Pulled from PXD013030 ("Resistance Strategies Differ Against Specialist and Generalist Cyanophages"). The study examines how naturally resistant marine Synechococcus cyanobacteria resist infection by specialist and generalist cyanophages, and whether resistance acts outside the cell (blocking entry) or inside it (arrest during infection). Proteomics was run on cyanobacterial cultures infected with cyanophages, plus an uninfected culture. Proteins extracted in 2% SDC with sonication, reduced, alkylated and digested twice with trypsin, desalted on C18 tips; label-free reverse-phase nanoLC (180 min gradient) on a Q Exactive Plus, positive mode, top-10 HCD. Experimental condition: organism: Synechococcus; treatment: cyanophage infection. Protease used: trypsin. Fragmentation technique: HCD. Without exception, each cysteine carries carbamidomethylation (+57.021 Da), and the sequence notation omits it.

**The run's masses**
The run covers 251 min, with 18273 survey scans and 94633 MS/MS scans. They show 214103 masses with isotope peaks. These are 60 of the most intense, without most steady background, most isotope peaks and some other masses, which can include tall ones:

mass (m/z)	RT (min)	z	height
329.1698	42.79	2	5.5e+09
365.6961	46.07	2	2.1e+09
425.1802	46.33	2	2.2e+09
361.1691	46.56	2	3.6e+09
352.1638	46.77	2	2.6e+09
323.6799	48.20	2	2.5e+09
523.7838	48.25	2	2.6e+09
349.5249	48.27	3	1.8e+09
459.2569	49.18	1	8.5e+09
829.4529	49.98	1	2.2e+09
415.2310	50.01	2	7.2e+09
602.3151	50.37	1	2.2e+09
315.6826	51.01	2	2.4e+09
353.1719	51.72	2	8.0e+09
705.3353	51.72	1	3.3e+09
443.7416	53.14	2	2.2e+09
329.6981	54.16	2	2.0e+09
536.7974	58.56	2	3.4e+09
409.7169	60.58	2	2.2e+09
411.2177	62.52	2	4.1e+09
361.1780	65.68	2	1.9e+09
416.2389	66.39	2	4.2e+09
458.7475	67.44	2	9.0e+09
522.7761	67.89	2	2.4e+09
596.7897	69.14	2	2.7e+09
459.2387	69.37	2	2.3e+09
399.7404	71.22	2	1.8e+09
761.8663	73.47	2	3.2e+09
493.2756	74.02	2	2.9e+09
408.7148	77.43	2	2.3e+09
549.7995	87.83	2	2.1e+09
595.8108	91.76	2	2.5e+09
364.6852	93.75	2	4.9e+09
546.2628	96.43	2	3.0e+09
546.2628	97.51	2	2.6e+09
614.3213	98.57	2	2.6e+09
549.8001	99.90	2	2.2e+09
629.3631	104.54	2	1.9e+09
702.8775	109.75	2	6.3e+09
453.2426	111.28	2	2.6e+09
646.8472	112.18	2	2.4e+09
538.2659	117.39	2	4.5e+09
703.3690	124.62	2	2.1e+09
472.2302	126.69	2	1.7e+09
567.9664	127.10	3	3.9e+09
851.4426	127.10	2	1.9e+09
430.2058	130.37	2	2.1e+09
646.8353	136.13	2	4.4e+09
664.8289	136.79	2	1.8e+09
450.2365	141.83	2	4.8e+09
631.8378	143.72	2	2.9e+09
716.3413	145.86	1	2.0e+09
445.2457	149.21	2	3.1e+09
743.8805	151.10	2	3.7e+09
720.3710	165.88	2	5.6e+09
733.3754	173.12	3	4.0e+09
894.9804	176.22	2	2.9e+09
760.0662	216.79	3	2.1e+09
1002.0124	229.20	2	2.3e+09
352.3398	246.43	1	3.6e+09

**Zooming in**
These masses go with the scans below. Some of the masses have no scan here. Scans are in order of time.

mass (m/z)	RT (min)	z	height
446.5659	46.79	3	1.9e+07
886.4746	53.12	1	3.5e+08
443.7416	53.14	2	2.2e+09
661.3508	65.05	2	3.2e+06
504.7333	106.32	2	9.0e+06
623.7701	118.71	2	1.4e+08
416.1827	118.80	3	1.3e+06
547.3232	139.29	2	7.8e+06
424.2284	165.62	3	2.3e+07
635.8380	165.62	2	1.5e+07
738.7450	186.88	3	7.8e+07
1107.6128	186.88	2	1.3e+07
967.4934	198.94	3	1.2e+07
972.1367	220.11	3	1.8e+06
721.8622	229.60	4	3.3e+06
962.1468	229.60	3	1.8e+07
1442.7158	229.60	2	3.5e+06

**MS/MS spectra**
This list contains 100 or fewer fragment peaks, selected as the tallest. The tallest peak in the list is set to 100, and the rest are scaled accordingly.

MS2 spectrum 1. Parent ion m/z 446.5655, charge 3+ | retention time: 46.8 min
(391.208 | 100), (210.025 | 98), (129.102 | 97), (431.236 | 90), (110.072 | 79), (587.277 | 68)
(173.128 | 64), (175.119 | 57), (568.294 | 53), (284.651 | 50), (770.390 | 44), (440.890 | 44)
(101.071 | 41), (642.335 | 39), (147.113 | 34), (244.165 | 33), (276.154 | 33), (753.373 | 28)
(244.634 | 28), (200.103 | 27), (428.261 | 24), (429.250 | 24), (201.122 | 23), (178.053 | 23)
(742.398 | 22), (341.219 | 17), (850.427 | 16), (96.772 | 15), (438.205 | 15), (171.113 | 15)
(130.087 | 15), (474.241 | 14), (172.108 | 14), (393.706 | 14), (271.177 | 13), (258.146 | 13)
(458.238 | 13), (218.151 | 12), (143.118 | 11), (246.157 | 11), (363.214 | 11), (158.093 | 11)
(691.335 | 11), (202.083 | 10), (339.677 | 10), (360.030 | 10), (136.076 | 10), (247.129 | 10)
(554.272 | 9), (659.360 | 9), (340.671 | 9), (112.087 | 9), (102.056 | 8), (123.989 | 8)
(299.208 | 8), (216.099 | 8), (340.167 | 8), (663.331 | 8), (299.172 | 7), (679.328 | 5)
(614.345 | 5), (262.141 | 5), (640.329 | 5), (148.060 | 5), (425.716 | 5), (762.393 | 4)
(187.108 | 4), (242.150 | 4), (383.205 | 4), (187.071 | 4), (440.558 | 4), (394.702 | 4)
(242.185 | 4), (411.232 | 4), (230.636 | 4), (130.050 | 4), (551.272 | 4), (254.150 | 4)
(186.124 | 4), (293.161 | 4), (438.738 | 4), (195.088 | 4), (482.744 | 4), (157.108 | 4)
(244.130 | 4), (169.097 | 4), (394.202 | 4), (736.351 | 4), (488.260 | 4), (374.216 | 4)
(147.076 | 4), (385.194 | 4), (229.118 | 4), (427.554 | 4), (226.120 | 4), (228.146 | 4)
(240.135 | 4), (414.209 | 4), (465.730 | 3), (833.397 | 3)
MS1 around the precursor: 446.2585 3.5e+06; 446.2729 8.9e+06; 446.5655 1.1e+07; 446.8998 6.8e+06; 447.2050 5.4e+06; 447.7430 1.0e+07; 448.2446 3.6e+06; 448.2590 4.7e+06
Match: RAYPPGQHGQAR
P(correct): 99%
Annotated peaks: 391.21 = b3, 431.24 = y4, 110.07 = Imm-H, 175.12 = y1, 568.29 = y5, 284.65 = y5 2+, 770.39 = b7, 440.89 = prec-NH3 3+, 101.07 = Imm-Q, 642.34 = b6, 753.37 = y7, 244.63 = b4 2+, 200.10 = int. QA, 742.40 = a7, 850.43 = y8, 474.24 = y9 2+, 172.11 = int. QA-CO, 246.16 = y2, 363.21 = a3, 158.09 = y1-NH3, 136.08 = Imm-Y, 112.09 = Imm-R-NH3, 340.17 = y6-NH3 2+, 679.33 = y6-NH3, 614.35 = a6, 425.72 = y8 2+, 440.56 = prec-H2O 3+, 551.27 = y5-NH3, 293.16 = b5 2+, 195.09 = int. HG, 482.74 = b9 2+, 157.11 = y1-H2O, 736.35 = y7-NH3, 488.26 = b4, 374.22 = y3, 228.15 = b2, 414.21 = y4-NH3, 465.73 = y9-NH3 2+, 833.40 = y8-NH3

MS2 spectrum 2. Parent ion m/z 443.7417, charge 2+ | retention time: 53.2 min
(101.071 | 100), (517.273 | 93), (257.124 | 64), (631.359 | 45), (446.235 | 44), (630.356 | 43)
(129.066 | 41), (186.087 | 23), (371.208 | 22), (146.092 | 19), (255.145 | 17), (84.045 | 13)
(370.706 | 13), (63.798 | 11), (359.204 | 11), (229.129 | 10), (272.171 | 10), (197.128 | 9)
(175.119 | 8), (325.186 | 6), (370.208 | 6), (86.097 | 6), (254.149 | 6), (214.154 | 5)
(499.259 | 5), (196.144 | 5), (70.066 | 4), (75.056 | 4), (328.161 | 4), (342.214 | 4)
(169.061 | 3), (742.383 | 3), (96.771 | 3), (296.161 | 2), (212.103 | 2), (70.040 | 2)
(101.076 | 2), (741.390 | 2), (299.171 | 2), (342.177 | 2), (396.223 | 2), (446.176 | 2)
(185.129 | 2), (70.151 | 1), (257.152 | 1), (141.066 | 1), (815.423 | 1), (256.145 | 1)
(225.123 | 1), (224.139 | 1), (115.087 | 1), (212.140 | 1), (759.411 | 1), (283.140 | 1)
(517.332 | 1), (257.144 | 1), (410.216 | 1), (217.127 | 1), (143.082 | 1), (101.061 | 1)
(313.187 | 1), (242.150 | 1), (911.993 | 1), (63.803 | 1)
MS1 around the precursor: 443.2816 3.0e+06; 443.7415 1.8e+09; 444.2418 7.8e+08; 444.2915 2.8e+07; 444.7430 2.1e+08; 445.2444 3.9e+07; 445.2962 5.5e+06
Match: AGQIASSPR
P(correct): 99%
Annotated peaks: 101.07 = a2, 517.27 = y5, 257.12 = b3, 446.24 = y4, 630.36 = y6, 129.07 = b2, 186.09 = int. GQ, 255.15 = y2-NH3, 84.05 = Imm-Q-NH3, 370.71 = y7-H2O 2+, 359.20 = y3, 229.13 = a3, 272.17 = y2, 175.12 = y1, 370.21 = b4, 86.10 = Imm-L/I, 214.15 = int. QI-CO, 499.26 = y5-H2O, 70.07 = Imm-P, 342.21 = a4, 741.39 = y7-NH3, 299.17 = int. GQI, 342.18 = y3-NH3, 185.13 = int. IA, 313.19 = int. QIA, 242.15 = int. QI

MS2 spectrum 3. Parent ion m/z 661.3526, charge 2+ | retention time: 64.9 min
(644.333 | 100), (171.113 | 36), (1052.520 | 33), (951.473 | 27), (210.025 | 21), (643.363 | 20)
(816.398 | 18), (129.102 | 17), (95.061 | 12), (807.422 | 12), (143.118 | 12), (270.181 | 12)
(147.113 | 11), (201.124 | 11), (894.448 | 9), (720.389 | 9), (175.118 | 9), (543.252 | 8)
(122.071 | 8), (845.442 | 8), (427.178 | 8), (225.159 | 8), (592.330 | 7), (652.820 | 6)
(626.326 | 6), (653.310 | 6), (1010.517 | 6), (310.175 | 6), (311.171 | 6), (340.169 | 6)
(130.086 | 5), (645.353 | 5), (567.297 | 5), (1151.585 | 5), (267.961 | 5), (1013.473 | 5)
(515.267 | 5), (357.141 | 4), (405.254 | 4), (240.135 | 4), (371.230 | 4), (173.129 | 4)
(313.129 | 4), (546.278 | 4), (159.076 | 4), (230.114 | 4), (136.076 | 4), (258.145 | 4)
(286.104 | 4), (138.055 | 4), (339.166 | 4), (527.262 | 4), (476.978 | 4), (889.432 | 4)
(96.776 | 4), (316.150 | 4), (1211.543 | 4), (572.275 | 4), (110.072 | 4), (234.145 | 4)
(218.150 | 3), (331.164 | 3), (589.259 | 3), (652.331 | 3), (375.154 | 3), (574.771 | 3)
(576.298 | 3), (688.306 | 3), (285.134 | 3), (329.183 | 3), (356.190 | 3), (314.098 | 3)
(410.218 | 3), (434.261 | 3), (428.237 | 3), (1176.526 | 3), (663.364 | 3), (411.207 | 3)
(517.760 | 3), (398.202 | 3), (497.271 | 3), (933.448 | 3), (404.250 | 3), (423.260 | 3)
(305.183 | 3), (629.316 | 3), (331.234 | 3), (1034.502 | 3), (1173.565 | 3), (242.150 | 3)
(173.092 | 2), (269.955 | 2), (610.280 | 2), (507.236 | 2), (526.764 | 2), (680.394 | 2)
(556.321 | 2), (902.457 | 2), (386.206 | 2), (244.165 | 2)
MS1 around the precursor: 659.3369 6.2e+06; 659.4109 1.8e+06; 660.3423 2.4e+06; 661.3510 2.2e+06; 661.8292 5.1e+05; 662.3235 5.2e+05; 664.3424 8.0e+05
Match: VAVTGSSGAGTSTVK
P(correct): 99%
Annotated peaks: 171.11 = b2, 1052.52 = y12, 951.47 = y11, 129.10 = y1-H2O, 807.42 = y9, 143.12 = a2, 270.18 = b3, 147.11 = y1, 894.45 = y10, 720.39 = y8, 592.33 = y6, 130.09 = y1-NH3, 645.35 = y7-H2O, 567.30 = y13-H2O 2+, 1151.59 = y13, 240.14 = int. VTG-H2O, 371.23 = b4, 230.11 = int. AGT, 258.15 = int. VTG, 576.30 = y13 2+, 329.18 = int. AVTG, 434.26 = y4, 663.36 = y7, 517.76 = y12-H2O 2+, 497.27 = b6-H2O, 1034.50 = y12-H2O, 526.76 = y12 2+

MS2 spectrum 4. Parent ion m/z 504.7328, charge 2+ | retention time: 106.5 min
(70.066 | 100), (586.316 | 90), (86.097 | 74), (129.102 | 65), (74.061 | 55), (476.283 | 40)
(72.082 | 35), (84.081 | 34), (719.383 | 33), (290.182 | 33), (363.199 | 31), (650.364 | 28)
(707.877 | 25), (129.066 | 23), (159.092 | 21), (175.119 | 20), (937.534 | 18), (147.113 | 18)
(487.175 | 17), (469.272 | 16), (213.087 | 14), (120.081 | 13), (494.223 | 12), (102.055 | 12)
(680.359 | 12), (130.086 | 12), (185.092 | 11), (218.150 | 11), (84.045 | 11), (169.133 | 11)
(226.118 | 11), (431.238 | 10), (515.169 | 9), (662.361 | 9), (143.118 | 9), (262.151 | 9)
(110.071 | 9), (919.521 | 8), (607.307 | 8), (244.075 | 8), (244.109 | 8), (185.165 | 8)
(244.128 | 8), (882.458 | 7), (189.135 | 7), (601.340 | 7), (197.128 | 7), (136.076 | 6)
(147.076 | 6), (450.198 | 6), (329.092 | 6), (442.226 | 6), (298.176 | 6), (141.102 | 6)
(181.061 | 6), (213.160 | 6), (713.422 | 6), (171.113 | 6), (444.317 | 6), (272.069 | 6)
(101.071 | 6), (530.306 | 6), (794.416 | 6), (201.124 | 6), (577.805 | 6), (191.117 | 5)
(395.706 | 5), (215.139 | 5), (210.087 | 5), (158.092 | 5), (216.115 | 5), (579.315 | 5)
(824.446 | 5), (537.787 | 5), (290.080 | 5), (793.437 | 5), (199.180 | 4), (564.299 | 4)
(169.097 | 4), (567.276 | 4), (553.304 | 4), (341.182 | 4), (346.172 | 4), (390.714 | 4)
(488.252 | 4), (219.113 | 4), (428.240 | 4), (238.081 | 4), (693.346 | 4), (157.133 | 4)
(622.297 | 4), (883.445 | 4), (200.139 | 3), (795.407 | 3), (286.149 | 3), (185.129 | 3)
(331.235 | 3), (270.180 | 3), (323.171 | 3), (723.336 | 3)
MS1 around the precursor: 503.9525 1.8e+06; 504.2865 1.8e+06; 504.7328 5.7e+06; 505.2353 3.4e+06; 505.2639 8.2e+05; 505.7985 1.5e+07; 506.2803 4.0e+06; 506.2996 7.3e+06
Match: ECGWITSR
P(correct): 99%
Annotated peaks: 86.10 = Imm-L/I, 74.06 = Imm-T, 476.28 = y4, 719.38 = y6, 363.20 = y3, 159.09 = Imm-W, 175.12 = y1, 102.06 = a1, 84.05 = Imm-E-H2O, 515.17 = b4-H2O, 662.36 = y5, 262.15 = y2, 329.09 = b3-H2O, 272.07 = b2-H2O, 158.09 = y1-NH3, 290.08 = b2, 346.17 = y3-NH3, 488.25 = int. WITS, 323.17 = y5-NH3 2+

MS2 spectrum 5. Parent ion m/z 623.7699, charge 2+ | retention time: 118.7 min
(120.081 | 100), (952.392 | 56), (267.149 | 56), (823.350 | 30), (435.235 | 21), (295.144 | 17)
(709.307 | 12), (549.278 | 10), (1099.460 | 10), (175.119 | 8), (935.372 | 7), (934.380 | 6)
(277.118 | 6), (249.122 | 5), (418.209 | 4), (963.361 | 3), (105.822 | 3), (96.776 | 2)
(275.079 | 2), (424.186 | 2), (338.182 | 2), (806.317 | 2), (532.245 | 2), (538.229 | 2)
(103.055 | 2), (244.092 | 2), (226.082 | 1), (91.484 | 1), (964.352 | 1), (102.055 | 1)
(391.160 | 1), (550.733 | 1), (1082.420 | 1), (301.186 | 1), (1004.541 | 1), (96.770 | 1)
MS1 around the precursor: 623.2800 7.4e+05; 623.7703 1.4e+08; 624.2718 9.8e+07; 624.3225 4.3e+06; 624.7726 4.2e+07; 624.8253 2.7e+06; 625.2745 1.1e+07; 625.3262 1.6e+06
Match: FFENCNPYR
P(correct): 99%
Annotated peaks: 120.08 = Imm-F, 952.39 = y7, 267.15 = a2, 823.35 = y6, 435.24 = y3, 295.14 = b2, 709.31 = y5, 549.28 = y4, 1099.46 = y8, 175.12 = y1, 935.37 = y7-NH3, 934.38 = y7-H2O, 277.12 = int. FE, 249.12 = int. FE-CO, 418.21 = y3-NH3, 275.08 = int. NC, 424.19 = b3, 338.18 = y2, 806.32 = y6-NH3, 532.25 = y4-NH3, 538.23 = b4, 244.09 = int. EN, 226.08 = int. EN-H2O, 102.06 = Imm-E, 391.16 = int. FEN

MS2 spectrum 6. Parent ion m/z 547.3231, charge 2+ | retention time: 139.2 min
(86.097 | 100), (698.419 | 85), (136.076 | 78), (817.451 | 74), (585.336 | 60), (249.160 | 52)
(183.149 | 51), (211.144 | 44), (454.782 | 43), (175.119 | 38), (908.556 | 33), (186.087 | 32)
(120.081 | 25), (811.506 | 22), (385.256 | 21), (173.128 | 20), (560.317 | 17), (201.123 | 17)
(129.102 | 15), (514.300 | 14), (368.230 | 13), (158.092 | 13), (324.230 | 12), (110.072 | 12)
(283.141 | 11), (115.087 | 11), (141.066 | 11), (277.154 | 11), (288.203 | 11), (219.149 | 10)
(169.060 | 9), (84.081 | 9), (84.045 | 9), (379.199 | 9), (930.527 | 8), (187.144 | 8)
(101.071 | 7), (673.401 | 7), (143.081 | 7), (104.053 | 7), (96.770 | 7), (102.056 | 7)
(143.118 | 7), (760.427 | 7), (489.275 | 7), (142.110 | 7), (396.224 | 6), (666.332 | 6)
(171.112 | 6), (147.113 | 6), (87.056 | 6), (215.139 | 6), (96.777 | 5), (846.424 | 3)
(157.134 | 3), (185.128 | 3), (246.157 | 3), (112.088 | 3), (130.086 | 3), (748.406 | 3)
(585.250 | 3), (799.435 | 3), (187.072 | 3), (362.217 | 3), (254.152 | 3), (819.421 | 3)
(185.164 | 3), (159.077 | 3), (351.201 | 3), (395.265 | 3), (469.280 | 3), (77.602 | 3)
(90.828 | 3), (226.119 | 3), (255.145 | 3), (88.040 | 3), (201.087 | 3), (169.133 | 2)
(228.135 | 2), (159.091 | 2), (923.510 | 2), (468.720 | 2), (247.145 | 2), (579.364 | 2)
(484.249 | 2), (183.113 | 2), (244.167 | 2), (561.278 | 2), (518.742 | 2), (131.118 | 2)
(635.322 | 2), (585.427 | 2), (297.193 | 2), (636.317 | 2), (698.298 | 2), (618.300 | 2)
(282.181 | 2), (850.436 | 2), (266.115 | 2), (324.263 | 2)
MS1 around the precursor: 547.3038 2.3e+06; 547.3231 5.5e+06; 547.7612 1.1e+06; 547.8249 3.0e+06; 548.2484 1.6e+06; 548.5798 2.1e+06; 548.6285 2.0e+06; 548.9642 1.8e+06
Match: ANPLLAEPLR
P(correct): 99%
Annotated peaks: 86.10 = Imm-L/I, 698.42 = y6, 585.34 = y5, 183.15 = int. PL-CO, 211.14 = int. PL, 454.78 = y8 2+, 175.12 = y1, 908.56 = y8, 186.09 = b2, 811.51 = y7, 385.26 = y3, 514.30 = y4, 368.23 = y3-NH3, 158.09 = a2, 324.23 = int. PLL, 283.14 = b3, 288.20 = y2, 169.06 = b2-NH3, 84.05 = Imm-E-H2O, 379.20 = b4-NH3, 102.06 = Imm-E, 396.22 = b4, 87.06 = Imm-N, 157.13 = int. LA-CO, 185.13 = int. LA, 112.09 = Imm-R-NH3, 395.27 = int. PLLA, 255.15 = a3, 201.09 = int. AE, 266.12 = b3-NH3

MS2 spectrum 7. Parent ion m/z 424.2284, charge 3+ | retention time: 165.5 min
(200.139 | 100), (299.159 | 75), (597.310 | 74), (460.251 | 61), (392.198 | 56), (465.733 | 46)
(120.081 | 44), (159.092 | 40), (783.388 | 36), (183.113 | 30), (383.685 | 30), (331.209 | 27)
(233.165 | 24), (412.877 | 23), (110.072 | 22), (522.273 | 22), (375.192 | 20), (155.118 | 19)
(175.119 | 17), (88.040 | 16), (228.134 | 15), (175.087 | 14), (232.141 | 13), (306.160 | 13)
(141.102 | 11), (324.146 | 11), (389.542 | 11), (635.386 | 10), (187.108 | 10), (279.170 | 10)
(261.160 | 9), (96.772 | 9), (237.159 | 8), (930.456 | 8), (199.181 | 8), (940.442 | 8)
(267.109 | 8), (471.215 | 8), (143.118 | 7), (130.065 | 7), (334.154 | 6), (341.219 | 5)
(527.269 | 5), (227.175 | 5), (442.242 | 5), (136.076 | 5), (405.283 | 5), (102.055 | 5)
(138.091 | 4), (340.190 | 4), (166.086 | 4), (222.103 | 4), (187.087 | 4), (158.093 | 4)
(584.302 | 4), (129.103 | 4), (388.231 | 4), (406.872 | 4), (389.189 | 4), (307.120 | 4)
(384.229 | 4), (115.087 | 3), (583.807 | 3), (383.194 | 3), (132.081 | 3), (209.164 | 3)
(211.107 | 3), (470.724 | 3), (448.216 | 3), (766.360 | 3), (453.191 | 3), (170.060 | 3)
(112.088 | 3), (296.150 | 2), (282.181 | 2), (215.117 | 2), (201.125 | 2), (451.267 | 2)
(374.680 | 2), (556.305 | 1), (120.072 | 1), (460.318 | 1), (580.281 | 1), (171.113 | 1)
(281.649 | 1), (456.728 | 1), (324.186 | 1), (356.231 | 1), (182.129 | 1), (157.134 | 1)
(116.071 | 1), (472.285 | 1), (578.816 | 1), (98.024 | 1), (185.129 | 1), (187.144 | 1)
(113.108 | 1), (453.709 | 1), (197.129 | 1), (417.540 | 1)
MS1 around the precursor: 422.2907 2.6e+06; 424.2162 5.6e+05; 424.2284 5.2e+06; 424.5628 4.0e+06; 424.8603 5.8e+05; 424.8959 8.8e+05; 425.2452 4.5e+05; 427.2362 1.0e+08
Match: NLLFWHEVGR
P(correct): 99%
Annotated peaks: 200.14 = a2, 299.16 = y5 2+, 597.31 = y5, 460.25 = y4, 392.20 = y6 2+, 465.73 = y7 2+, 120.08 = Imm-F, 159.09 = Imm-W, 783.39 = y6, 383.69 = y6-NH3 2+, 331.21 = y3, 233.17 = int. LF-CO, 110.07 = Imm-H, 522.27 = y8 2+, 175.12 = y1, 228.13 = b2, 232.14 = y2, 306.16 = int. FW-CO, 324.15 = int. WH, 261.16 = int. LF, 930.46 = y7, 199.18 = int. LL-CO, 267.11 = int. HE, 471.22 = int. FWH, 334.15 = int. FW, 341.22 = b3, 227.18 = int. LL, 442.24 = y4-H2O, 102.06 = Imm-E, 158.09 = y1-NH3, 383.19 = y6-H2O 2+, 211.11 = b2-NH3, 766.36 = y6-NH3, 453.19 = int. WHE, 112.09 = Imm-R-NH3, 296.15 = int. WH-CO, 215.12 = y2-NH3, 580.28 = y5-NH3, 456.73 = y7-H2O 2+, 578.82 = y9 2+

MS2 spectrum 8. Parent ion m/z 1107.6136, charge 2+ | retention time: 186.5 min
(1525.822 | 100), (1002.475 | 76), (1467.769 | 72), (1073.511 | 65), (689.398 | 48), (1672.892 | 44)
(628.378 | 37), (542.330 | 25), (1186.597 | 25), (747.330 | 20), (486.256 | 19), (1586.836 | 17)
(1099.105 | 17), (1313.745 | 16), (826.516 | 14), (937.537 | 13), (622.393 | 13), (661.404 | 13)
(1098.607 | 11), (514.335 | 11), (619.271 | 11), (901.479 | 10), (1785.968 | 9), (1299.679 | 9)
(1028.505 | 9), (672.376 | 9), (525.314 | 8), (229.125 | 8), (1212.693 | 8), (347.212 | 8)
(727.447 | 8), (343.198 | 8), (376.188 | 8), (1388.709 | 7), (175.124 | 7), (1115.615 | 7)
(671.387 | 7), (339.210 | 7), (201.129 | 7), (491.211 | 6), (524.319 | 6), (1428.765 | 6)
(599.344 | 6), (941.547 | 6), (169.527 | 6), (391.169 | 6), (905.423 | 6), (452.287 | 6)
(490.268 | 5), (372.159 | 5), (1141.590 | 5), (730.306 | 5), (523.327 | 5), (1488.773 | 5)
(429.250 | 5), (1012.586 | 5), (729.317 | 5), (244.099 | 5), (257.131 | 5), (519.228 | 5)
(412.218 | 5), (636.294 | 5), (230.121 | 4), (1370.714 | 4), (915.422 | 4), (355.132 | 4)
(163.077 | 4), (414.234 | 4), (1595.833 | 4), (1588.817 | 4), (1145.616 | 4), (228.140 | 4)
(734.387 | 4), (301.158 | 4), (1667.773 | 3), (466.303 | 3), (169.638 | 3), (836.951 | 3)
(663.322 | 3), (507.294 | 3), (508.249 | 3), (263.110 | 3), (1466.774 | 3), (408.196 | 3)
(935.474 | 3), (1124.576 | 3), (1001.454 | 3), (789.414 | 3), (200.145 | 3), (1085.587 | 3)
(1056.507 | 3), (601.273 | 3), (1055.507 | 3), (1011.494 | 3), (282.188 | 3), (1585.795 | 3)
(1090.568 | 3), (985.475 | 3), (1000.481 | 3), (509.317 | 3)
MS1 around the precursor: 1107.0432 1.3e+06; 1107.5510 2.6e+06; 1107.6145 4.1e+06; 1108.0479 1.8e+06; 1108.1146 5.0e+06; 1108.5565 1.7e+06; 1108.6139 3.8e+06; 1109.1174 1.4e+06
Match: KATQIFPDTLSADVVPALTAR
P(correct): 99%
Annotated peaks: 1525.82 = y15, 689.40 = b6, 1672.89 = y16, 628.38 = y6, 542.33 = b5, 1586.84 = b15, 1099.11 = prec-NH3 2+, 1313.75 = y13, 826.52 = y8, 661.40 = a6, 1098.61 = prec-H2O 2+, 514.34 = a5, 901.48 = b8, 1785.97 = y17, 672.38 = b6-NH3, 1212.69 = y12, 727.45 = y7, 343.20 = int. TQI, 1388.71 = b13, 1115.62 = b10, 671.39 = b6-H2O, 524.32 = b5-H2O, 1428.77 = y14, 941.55 = y9, 490.27 = int. TQIF, 429.25 = b4, 1012.59 = y10, 412.22 = b4-NH3, 414.23 = int. ATQI, 836.95 = y16 2+

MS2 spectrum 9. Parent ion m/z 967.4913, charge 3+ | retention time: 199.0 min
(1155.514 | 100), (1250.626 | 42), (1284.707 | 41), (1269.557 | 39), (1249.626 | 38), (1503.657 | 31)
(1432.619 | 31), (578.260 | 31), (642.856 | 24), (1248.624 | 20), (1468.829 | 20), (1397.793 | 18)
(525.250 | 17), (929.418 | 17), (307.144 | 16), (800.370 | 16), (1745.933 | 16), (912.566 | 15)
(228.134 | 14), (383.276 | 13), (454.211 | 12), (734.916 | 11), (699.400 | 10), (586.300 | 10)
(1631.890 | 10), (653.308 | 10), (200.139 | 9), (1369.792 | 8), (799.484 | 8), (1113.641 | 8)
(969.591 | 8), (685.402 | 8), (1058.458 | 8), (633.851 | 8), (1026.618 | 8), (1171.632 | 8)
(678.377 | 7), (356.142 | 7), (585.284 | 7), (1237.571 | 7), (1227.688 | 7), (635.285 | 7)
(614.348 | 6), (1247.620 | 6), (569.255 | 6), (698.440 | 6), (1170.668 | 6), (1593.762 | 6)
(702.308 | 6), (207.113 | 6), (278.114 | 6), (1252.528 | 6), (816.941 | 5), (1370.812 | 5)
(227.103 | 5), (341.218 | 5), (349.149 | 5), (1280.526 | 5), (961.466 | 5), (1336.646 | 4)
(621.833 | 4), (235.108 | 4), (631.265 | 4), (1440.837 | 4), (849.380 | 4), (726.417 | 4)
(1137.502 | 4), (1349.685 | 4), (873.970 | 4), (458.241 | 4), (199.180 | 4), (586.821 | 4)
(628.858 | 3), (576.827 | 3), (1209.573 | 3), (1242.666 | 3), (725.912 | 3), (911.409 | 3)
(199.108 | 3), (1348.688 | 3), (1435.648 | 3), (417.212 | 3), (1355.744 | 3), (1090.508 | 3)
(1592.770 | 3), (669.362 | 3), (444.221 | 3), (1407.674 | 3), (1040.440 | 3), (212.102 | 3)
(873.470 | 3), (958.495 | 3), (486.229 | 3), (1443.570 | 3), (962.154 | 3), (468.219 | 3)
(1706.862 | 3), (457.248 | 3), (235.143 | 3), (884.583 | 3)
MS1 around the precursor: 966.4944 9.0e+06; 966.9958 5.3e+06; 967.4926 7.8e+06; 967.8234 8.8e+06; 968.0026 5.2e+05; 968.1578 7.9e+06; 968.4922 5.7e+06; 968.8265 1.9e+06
Match: IIRPAFTLGGSGGGIAYNPEEFQAFCK
P(correct): 99%
Annotated peaks: 1155.51 = y9, 1284.71 = b14, 1269.56 = y10, 1503.66 = y12, 1432.62 = y11, 578.26 = y9 2+, 642.86 = b14 2+, 1468.83 = b16, 1397.79 = b15, 525.25 = y4, 929.42 = y7, 307.14 = y2, 800.37 = y6, 1745.93 = b18, 912.57 = b8, 228.13 = int. LGG, 383.28 = b3, 454.21 = y3, 734.92 = b16 2+, 699.40 = b15 2+, 1631.89 = b17, 653.31 = y5, 1369.79 = a15, 799.48 = b7, 1113.64 = b11, 969.59 = b9, 1058.46 = y8, 633.85 = b14-H2O 2+, 1026.62 = b10, 1227.69 = b13, 635.29 = y10 2+, 614.35 = b13 2+, 569.26 = y9-H2O 2+, 698.44 = b6, 1170.67 = b12, 702.31 = int. PEEFQA, 207.11 = int. AY-CO, 278.11 = int. YN, 1252.53 = y10-NH3, 227.10 = int. PE, 349.15 = int. AYN, 235.11 = int. AY, 1440.84 = a16, 726.42 = b16-H2O 2+ 13C, 1137.50 = y9-H2O, 873.97 = b18 2+ 13C, 199.18 = a2, 576.83 = b12-H2O 2+, 725.91 = b16-H2O 2+, 911.41 = y7-H2O, 199.11 = int. PE-CO, 417.21 = int. PAFT, 212.10 = int. NP, 873.47 = b18 2+

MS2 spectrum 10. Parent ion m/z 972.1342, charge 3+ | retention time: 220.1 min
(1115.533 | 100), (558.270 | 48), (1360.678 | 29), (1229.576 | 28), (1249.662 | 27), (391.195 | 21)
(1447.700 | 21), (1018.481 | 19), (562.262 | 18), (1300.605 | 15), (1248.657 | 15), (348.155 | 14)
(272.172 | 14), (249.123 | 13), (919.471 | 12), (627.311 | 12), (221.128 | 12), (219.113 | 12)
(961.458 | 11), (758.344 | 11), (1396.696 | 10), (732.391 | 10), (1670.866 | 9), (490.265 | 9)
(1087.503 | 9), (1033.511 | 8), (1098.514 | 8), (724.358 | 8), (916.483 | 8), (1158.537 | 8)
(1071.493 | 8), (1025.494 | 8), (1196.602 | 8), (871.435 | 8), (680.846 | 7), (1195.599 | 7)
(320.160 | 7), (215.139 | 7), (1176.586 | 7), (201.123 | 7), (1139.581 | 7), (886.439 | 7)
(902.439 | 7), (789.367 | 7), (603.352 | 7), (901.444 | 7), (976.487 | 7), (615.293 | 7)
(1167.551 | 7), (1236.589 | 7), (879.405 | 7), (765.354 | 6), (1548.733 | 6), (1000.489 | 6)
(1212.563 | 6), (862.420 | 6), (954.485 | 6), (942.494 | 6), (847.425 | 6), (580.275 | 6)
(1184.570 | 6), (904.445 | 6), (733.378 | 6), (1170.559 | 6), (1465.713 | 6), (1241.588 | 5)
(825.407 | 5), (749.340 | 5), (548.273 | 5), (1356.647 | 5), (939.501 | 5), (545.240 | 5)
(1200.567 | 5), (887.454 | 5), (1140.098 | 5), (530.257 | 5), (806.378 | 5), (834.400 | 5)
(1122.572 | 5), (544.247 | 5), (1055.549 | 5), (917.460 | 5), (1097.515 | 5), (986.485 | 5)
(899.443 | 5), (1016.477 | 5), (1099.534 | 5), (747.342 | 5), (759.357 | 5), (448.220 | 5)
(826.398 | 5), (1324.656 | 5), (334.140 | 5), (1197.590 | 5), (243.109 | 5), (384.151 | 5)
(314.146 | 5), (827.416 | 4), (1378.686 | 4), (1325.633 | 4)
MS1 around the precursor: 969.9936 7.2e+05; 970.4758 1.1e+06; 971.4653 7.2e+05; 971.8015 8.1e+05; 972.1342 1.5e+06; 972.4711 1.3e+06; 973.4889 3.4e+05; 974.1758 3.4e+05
Match: unassigned

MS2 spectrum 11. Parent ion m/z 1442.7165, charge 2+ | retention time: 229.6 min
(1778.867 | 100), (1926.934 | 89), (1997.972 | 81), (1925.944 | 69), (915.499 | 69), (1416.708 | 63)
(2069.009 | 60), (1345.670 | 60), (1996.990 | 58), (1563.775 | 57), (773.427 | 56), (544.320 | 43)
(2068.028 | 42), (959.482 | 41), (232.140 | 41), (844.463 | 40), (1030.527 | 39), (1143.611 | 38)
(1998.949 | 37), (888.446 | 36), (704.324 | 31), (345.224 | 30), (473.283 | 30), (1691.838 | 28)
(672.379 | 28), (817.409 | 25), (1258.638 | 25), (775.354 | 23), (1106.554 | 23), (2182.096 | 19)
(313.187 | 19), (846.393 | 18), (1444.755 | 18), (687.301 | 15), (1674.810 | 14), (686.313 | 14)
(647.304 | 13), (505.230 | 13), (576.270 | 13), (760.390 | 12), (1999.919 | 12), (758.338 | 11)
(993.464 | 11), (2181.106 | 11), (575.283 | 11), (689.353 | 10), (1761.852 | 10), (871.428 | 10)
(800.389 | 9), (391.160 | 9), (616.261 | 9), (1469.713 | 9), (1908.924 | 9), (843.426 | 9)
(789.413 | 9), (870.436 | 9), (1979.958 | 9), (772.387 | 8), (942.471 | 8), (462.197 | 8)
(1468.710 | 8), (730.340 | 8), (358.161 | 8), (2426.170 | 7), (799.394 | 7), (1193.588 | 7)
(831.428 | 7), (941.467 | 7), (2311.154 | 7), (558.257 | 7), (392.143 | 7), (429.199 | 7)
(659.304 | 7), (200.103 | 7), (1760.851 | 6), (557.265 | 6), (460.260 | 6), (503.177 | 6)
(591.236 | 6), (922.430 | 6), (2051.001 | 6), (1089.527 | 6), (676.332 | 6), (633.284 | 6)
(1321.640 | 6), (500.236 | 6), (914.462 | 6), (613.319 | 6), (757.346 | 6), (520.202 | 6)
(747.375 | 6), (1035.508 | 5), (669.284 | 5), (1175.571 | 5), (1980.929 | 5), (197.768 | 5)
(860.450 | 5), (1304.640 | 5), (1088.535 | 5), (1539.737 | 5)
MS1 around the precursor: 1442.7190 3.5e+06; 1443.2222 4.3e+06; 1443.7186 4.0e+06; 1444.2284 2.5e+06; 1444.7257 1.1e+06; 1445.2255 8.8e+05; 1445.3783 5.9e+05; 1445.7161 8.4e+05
Match: LAQFDELAAFSQFASDLDAATQAQLGR
P(correct): 99%
Annotated peaks: 1778.87 = y17, 1926.93 = y18 13C, 1925.94 = y18, 915.50 = y9, 1416.71 = y14, 1345.67 = y13, 1563.78 = y15, 773.43 = y7, 544.32 = y5, 959.48 = b9, 232.14 = y2, 844.46 = y8, 1030.53 = y10, 1143.61 = y11, 888.45 = b8, 704.32 = b6, 345.22 = y3, 473.28 = y4, 1691.84 = y16, 672.38 = y6, 817.41 = b7, 1258.64 = y12, 1106.55 = b10, 2182.10 = y21 13C, 313.19 = b3, 687.30 = b6-NH3, 1674.81 = y16-NH3, 686.31 = b6-H2O, 505.23 = int. FDEL, 2181.11 = y21, 575.28 = b5, 1761.85 = y17-NH3, 871.43 = b8-NH3, 800.39 = b7-NH3, 391.16 = int. QFD, 1469.71 = b13 13C, 1908.92 = y18-NH3, 789.41 = a7, 870.44 = b8-H2O, 1979.96 = y19-NH3, 942.47 = b9-H2O 13C, 462.20 = int. AQFD, 1468.71 = b13, 358.16 = int. DEL, 799.39 = b7-H2O, 1193.59 = b11, 941.47 = b9-H2O, 558.26 = b5-NH3, 392.14 = int. FDE, 429.20 = int. DELA, 200.10 = int. AQ, 1760.85 = y17-H2O, 460.26 = b4, 1089.53 = b10-NH3, 676.33 = a6, 1321.64 = b12, 520.20 = int. QFDE, 1175.57 = b11-H2O, 860.45 = a8, 1088.54 = b10-H2O, 1539.74 = b14

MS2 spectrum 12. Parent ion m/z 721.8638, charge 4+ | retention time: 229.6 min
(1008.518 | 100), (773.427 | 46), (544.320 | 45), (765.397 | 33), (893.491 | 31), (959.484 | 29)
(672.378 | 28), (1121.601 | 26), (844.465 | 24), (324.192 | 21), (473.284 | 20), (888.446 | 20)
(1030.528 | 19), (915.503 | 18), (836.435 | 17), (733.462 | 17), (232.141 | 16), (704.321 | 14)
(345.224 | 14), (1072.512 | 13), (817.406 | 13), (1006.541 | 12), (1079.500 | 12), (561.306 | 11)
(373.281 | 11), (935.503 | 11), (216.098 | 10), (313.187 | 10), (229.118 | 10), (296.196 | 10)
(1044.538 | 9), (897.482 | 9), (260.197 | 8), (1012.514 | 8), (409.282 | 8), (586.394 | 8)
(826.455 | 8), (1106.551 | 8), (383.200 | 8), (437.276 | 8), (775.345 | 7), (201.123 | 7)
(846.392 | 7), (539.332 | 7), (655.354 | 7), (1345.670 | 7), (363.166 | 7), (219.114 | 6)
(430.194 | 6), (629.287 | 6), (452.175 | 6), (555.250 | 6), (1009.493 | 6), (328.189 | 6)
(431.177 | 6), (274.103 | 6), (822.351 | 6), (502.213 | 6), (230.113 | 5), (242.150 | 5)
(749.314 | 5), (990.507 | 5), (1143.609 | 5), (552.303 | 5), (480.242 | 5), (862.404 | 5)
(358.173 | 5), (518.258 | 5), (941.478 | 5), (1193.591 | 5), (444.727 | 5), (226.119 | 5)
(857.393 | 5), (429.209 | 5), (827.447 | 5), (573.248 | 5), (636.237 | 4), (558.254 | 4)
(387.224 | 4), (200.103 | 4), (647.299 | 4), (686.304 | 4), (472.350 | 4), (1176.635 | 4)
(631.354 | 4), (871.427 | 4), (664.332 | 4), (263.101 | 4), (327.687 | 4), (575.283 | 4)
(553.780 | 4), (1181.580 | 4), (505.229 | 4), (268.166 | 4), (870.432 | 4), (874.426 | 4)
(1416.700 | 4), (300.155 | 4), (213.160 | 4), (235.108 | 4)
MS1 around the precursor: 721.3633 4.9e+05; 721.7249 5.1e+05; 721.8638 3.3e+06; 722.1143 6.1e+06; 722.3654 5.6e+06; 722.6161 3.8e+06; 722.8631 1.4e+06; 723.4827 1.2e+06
The same neutral mass as scan 11, in a different charge state and at about the same time. Recurring here: scan 11's y6, y7, y8, y9, y10, y11, y13 and y14.
Match: LAQFDELAAFSQFASDLDAATQAQLGR
P(correct): 99%
Annotated peaks: 773.43 = y7, 544.32 = y5, 959.48 = b9, 672.38 = y6, 844.47 = y8, 473.28 = y4, 888.45 = b8, 1030.53 = y10, 915.50 = y9, 232.14 = y2, 704.32 = b6, 345.22 = y3, 817.41 = b7, 313.19 = b3, 897.48 = y9-H2O, 1012.51 = y10-H2O, 826.46 = y8-H2O, 1106.55 = b10, 655.35 = y6-NH3, 1345.67 = y13, 363.17 = int. FSQ, 431.18 = int. SDLD, 274.10 = int. ASD, 1143.61 = y11, 941.48 = b9-H2O, 1193.59 = b11, 429.21 = int. TQAQ, 558.25 = b5-NH3, 871.43 = b8-NH3, 664.33 = y13-H2O 2+, 575.28 = b5, 505.23 = int. FDEL, 870.43 = b8-H2O, 1416.70 = y14, 300.16 = int. LDA

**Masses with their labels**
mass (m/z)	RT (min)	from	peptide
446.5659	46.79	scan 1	RAYPPGQHGQAR
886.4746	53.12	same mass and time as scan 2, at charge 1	AGQIASSPR
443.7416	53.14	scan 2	AGQIASSPR
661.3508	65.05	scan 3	VAVTGSSGAGTSTVK
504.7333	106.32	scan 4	ECGWITSR
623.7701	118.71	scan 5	FFENCNPYR
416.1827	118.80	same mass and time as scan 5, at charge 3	FFENCNPYR
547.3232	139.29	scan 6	ANPLLAEPLR
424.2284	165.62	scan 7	NLLFWHEVGR
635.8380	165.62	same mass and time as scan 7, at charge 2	NLLFWHEVGR
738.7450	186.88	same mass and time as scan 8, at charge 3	KATQIFPDTLSADVVPALTAR
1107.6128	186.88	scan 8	KATQIFPDTLSADVVPALTAR
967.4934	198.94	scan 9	IIRPAFTLGGSGGGIAYNPEEFQAFCK
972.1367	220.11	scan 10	unknown
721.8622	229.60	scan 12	LAQFDELAAFSQFASDLDAATQAQLGR
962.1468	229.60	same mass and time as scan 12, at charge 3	LAQFDELAAFSQFASDLDAATQAQLGR
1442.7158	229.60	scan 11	LAQFDELAAFSQFASDLDAATQAQLGR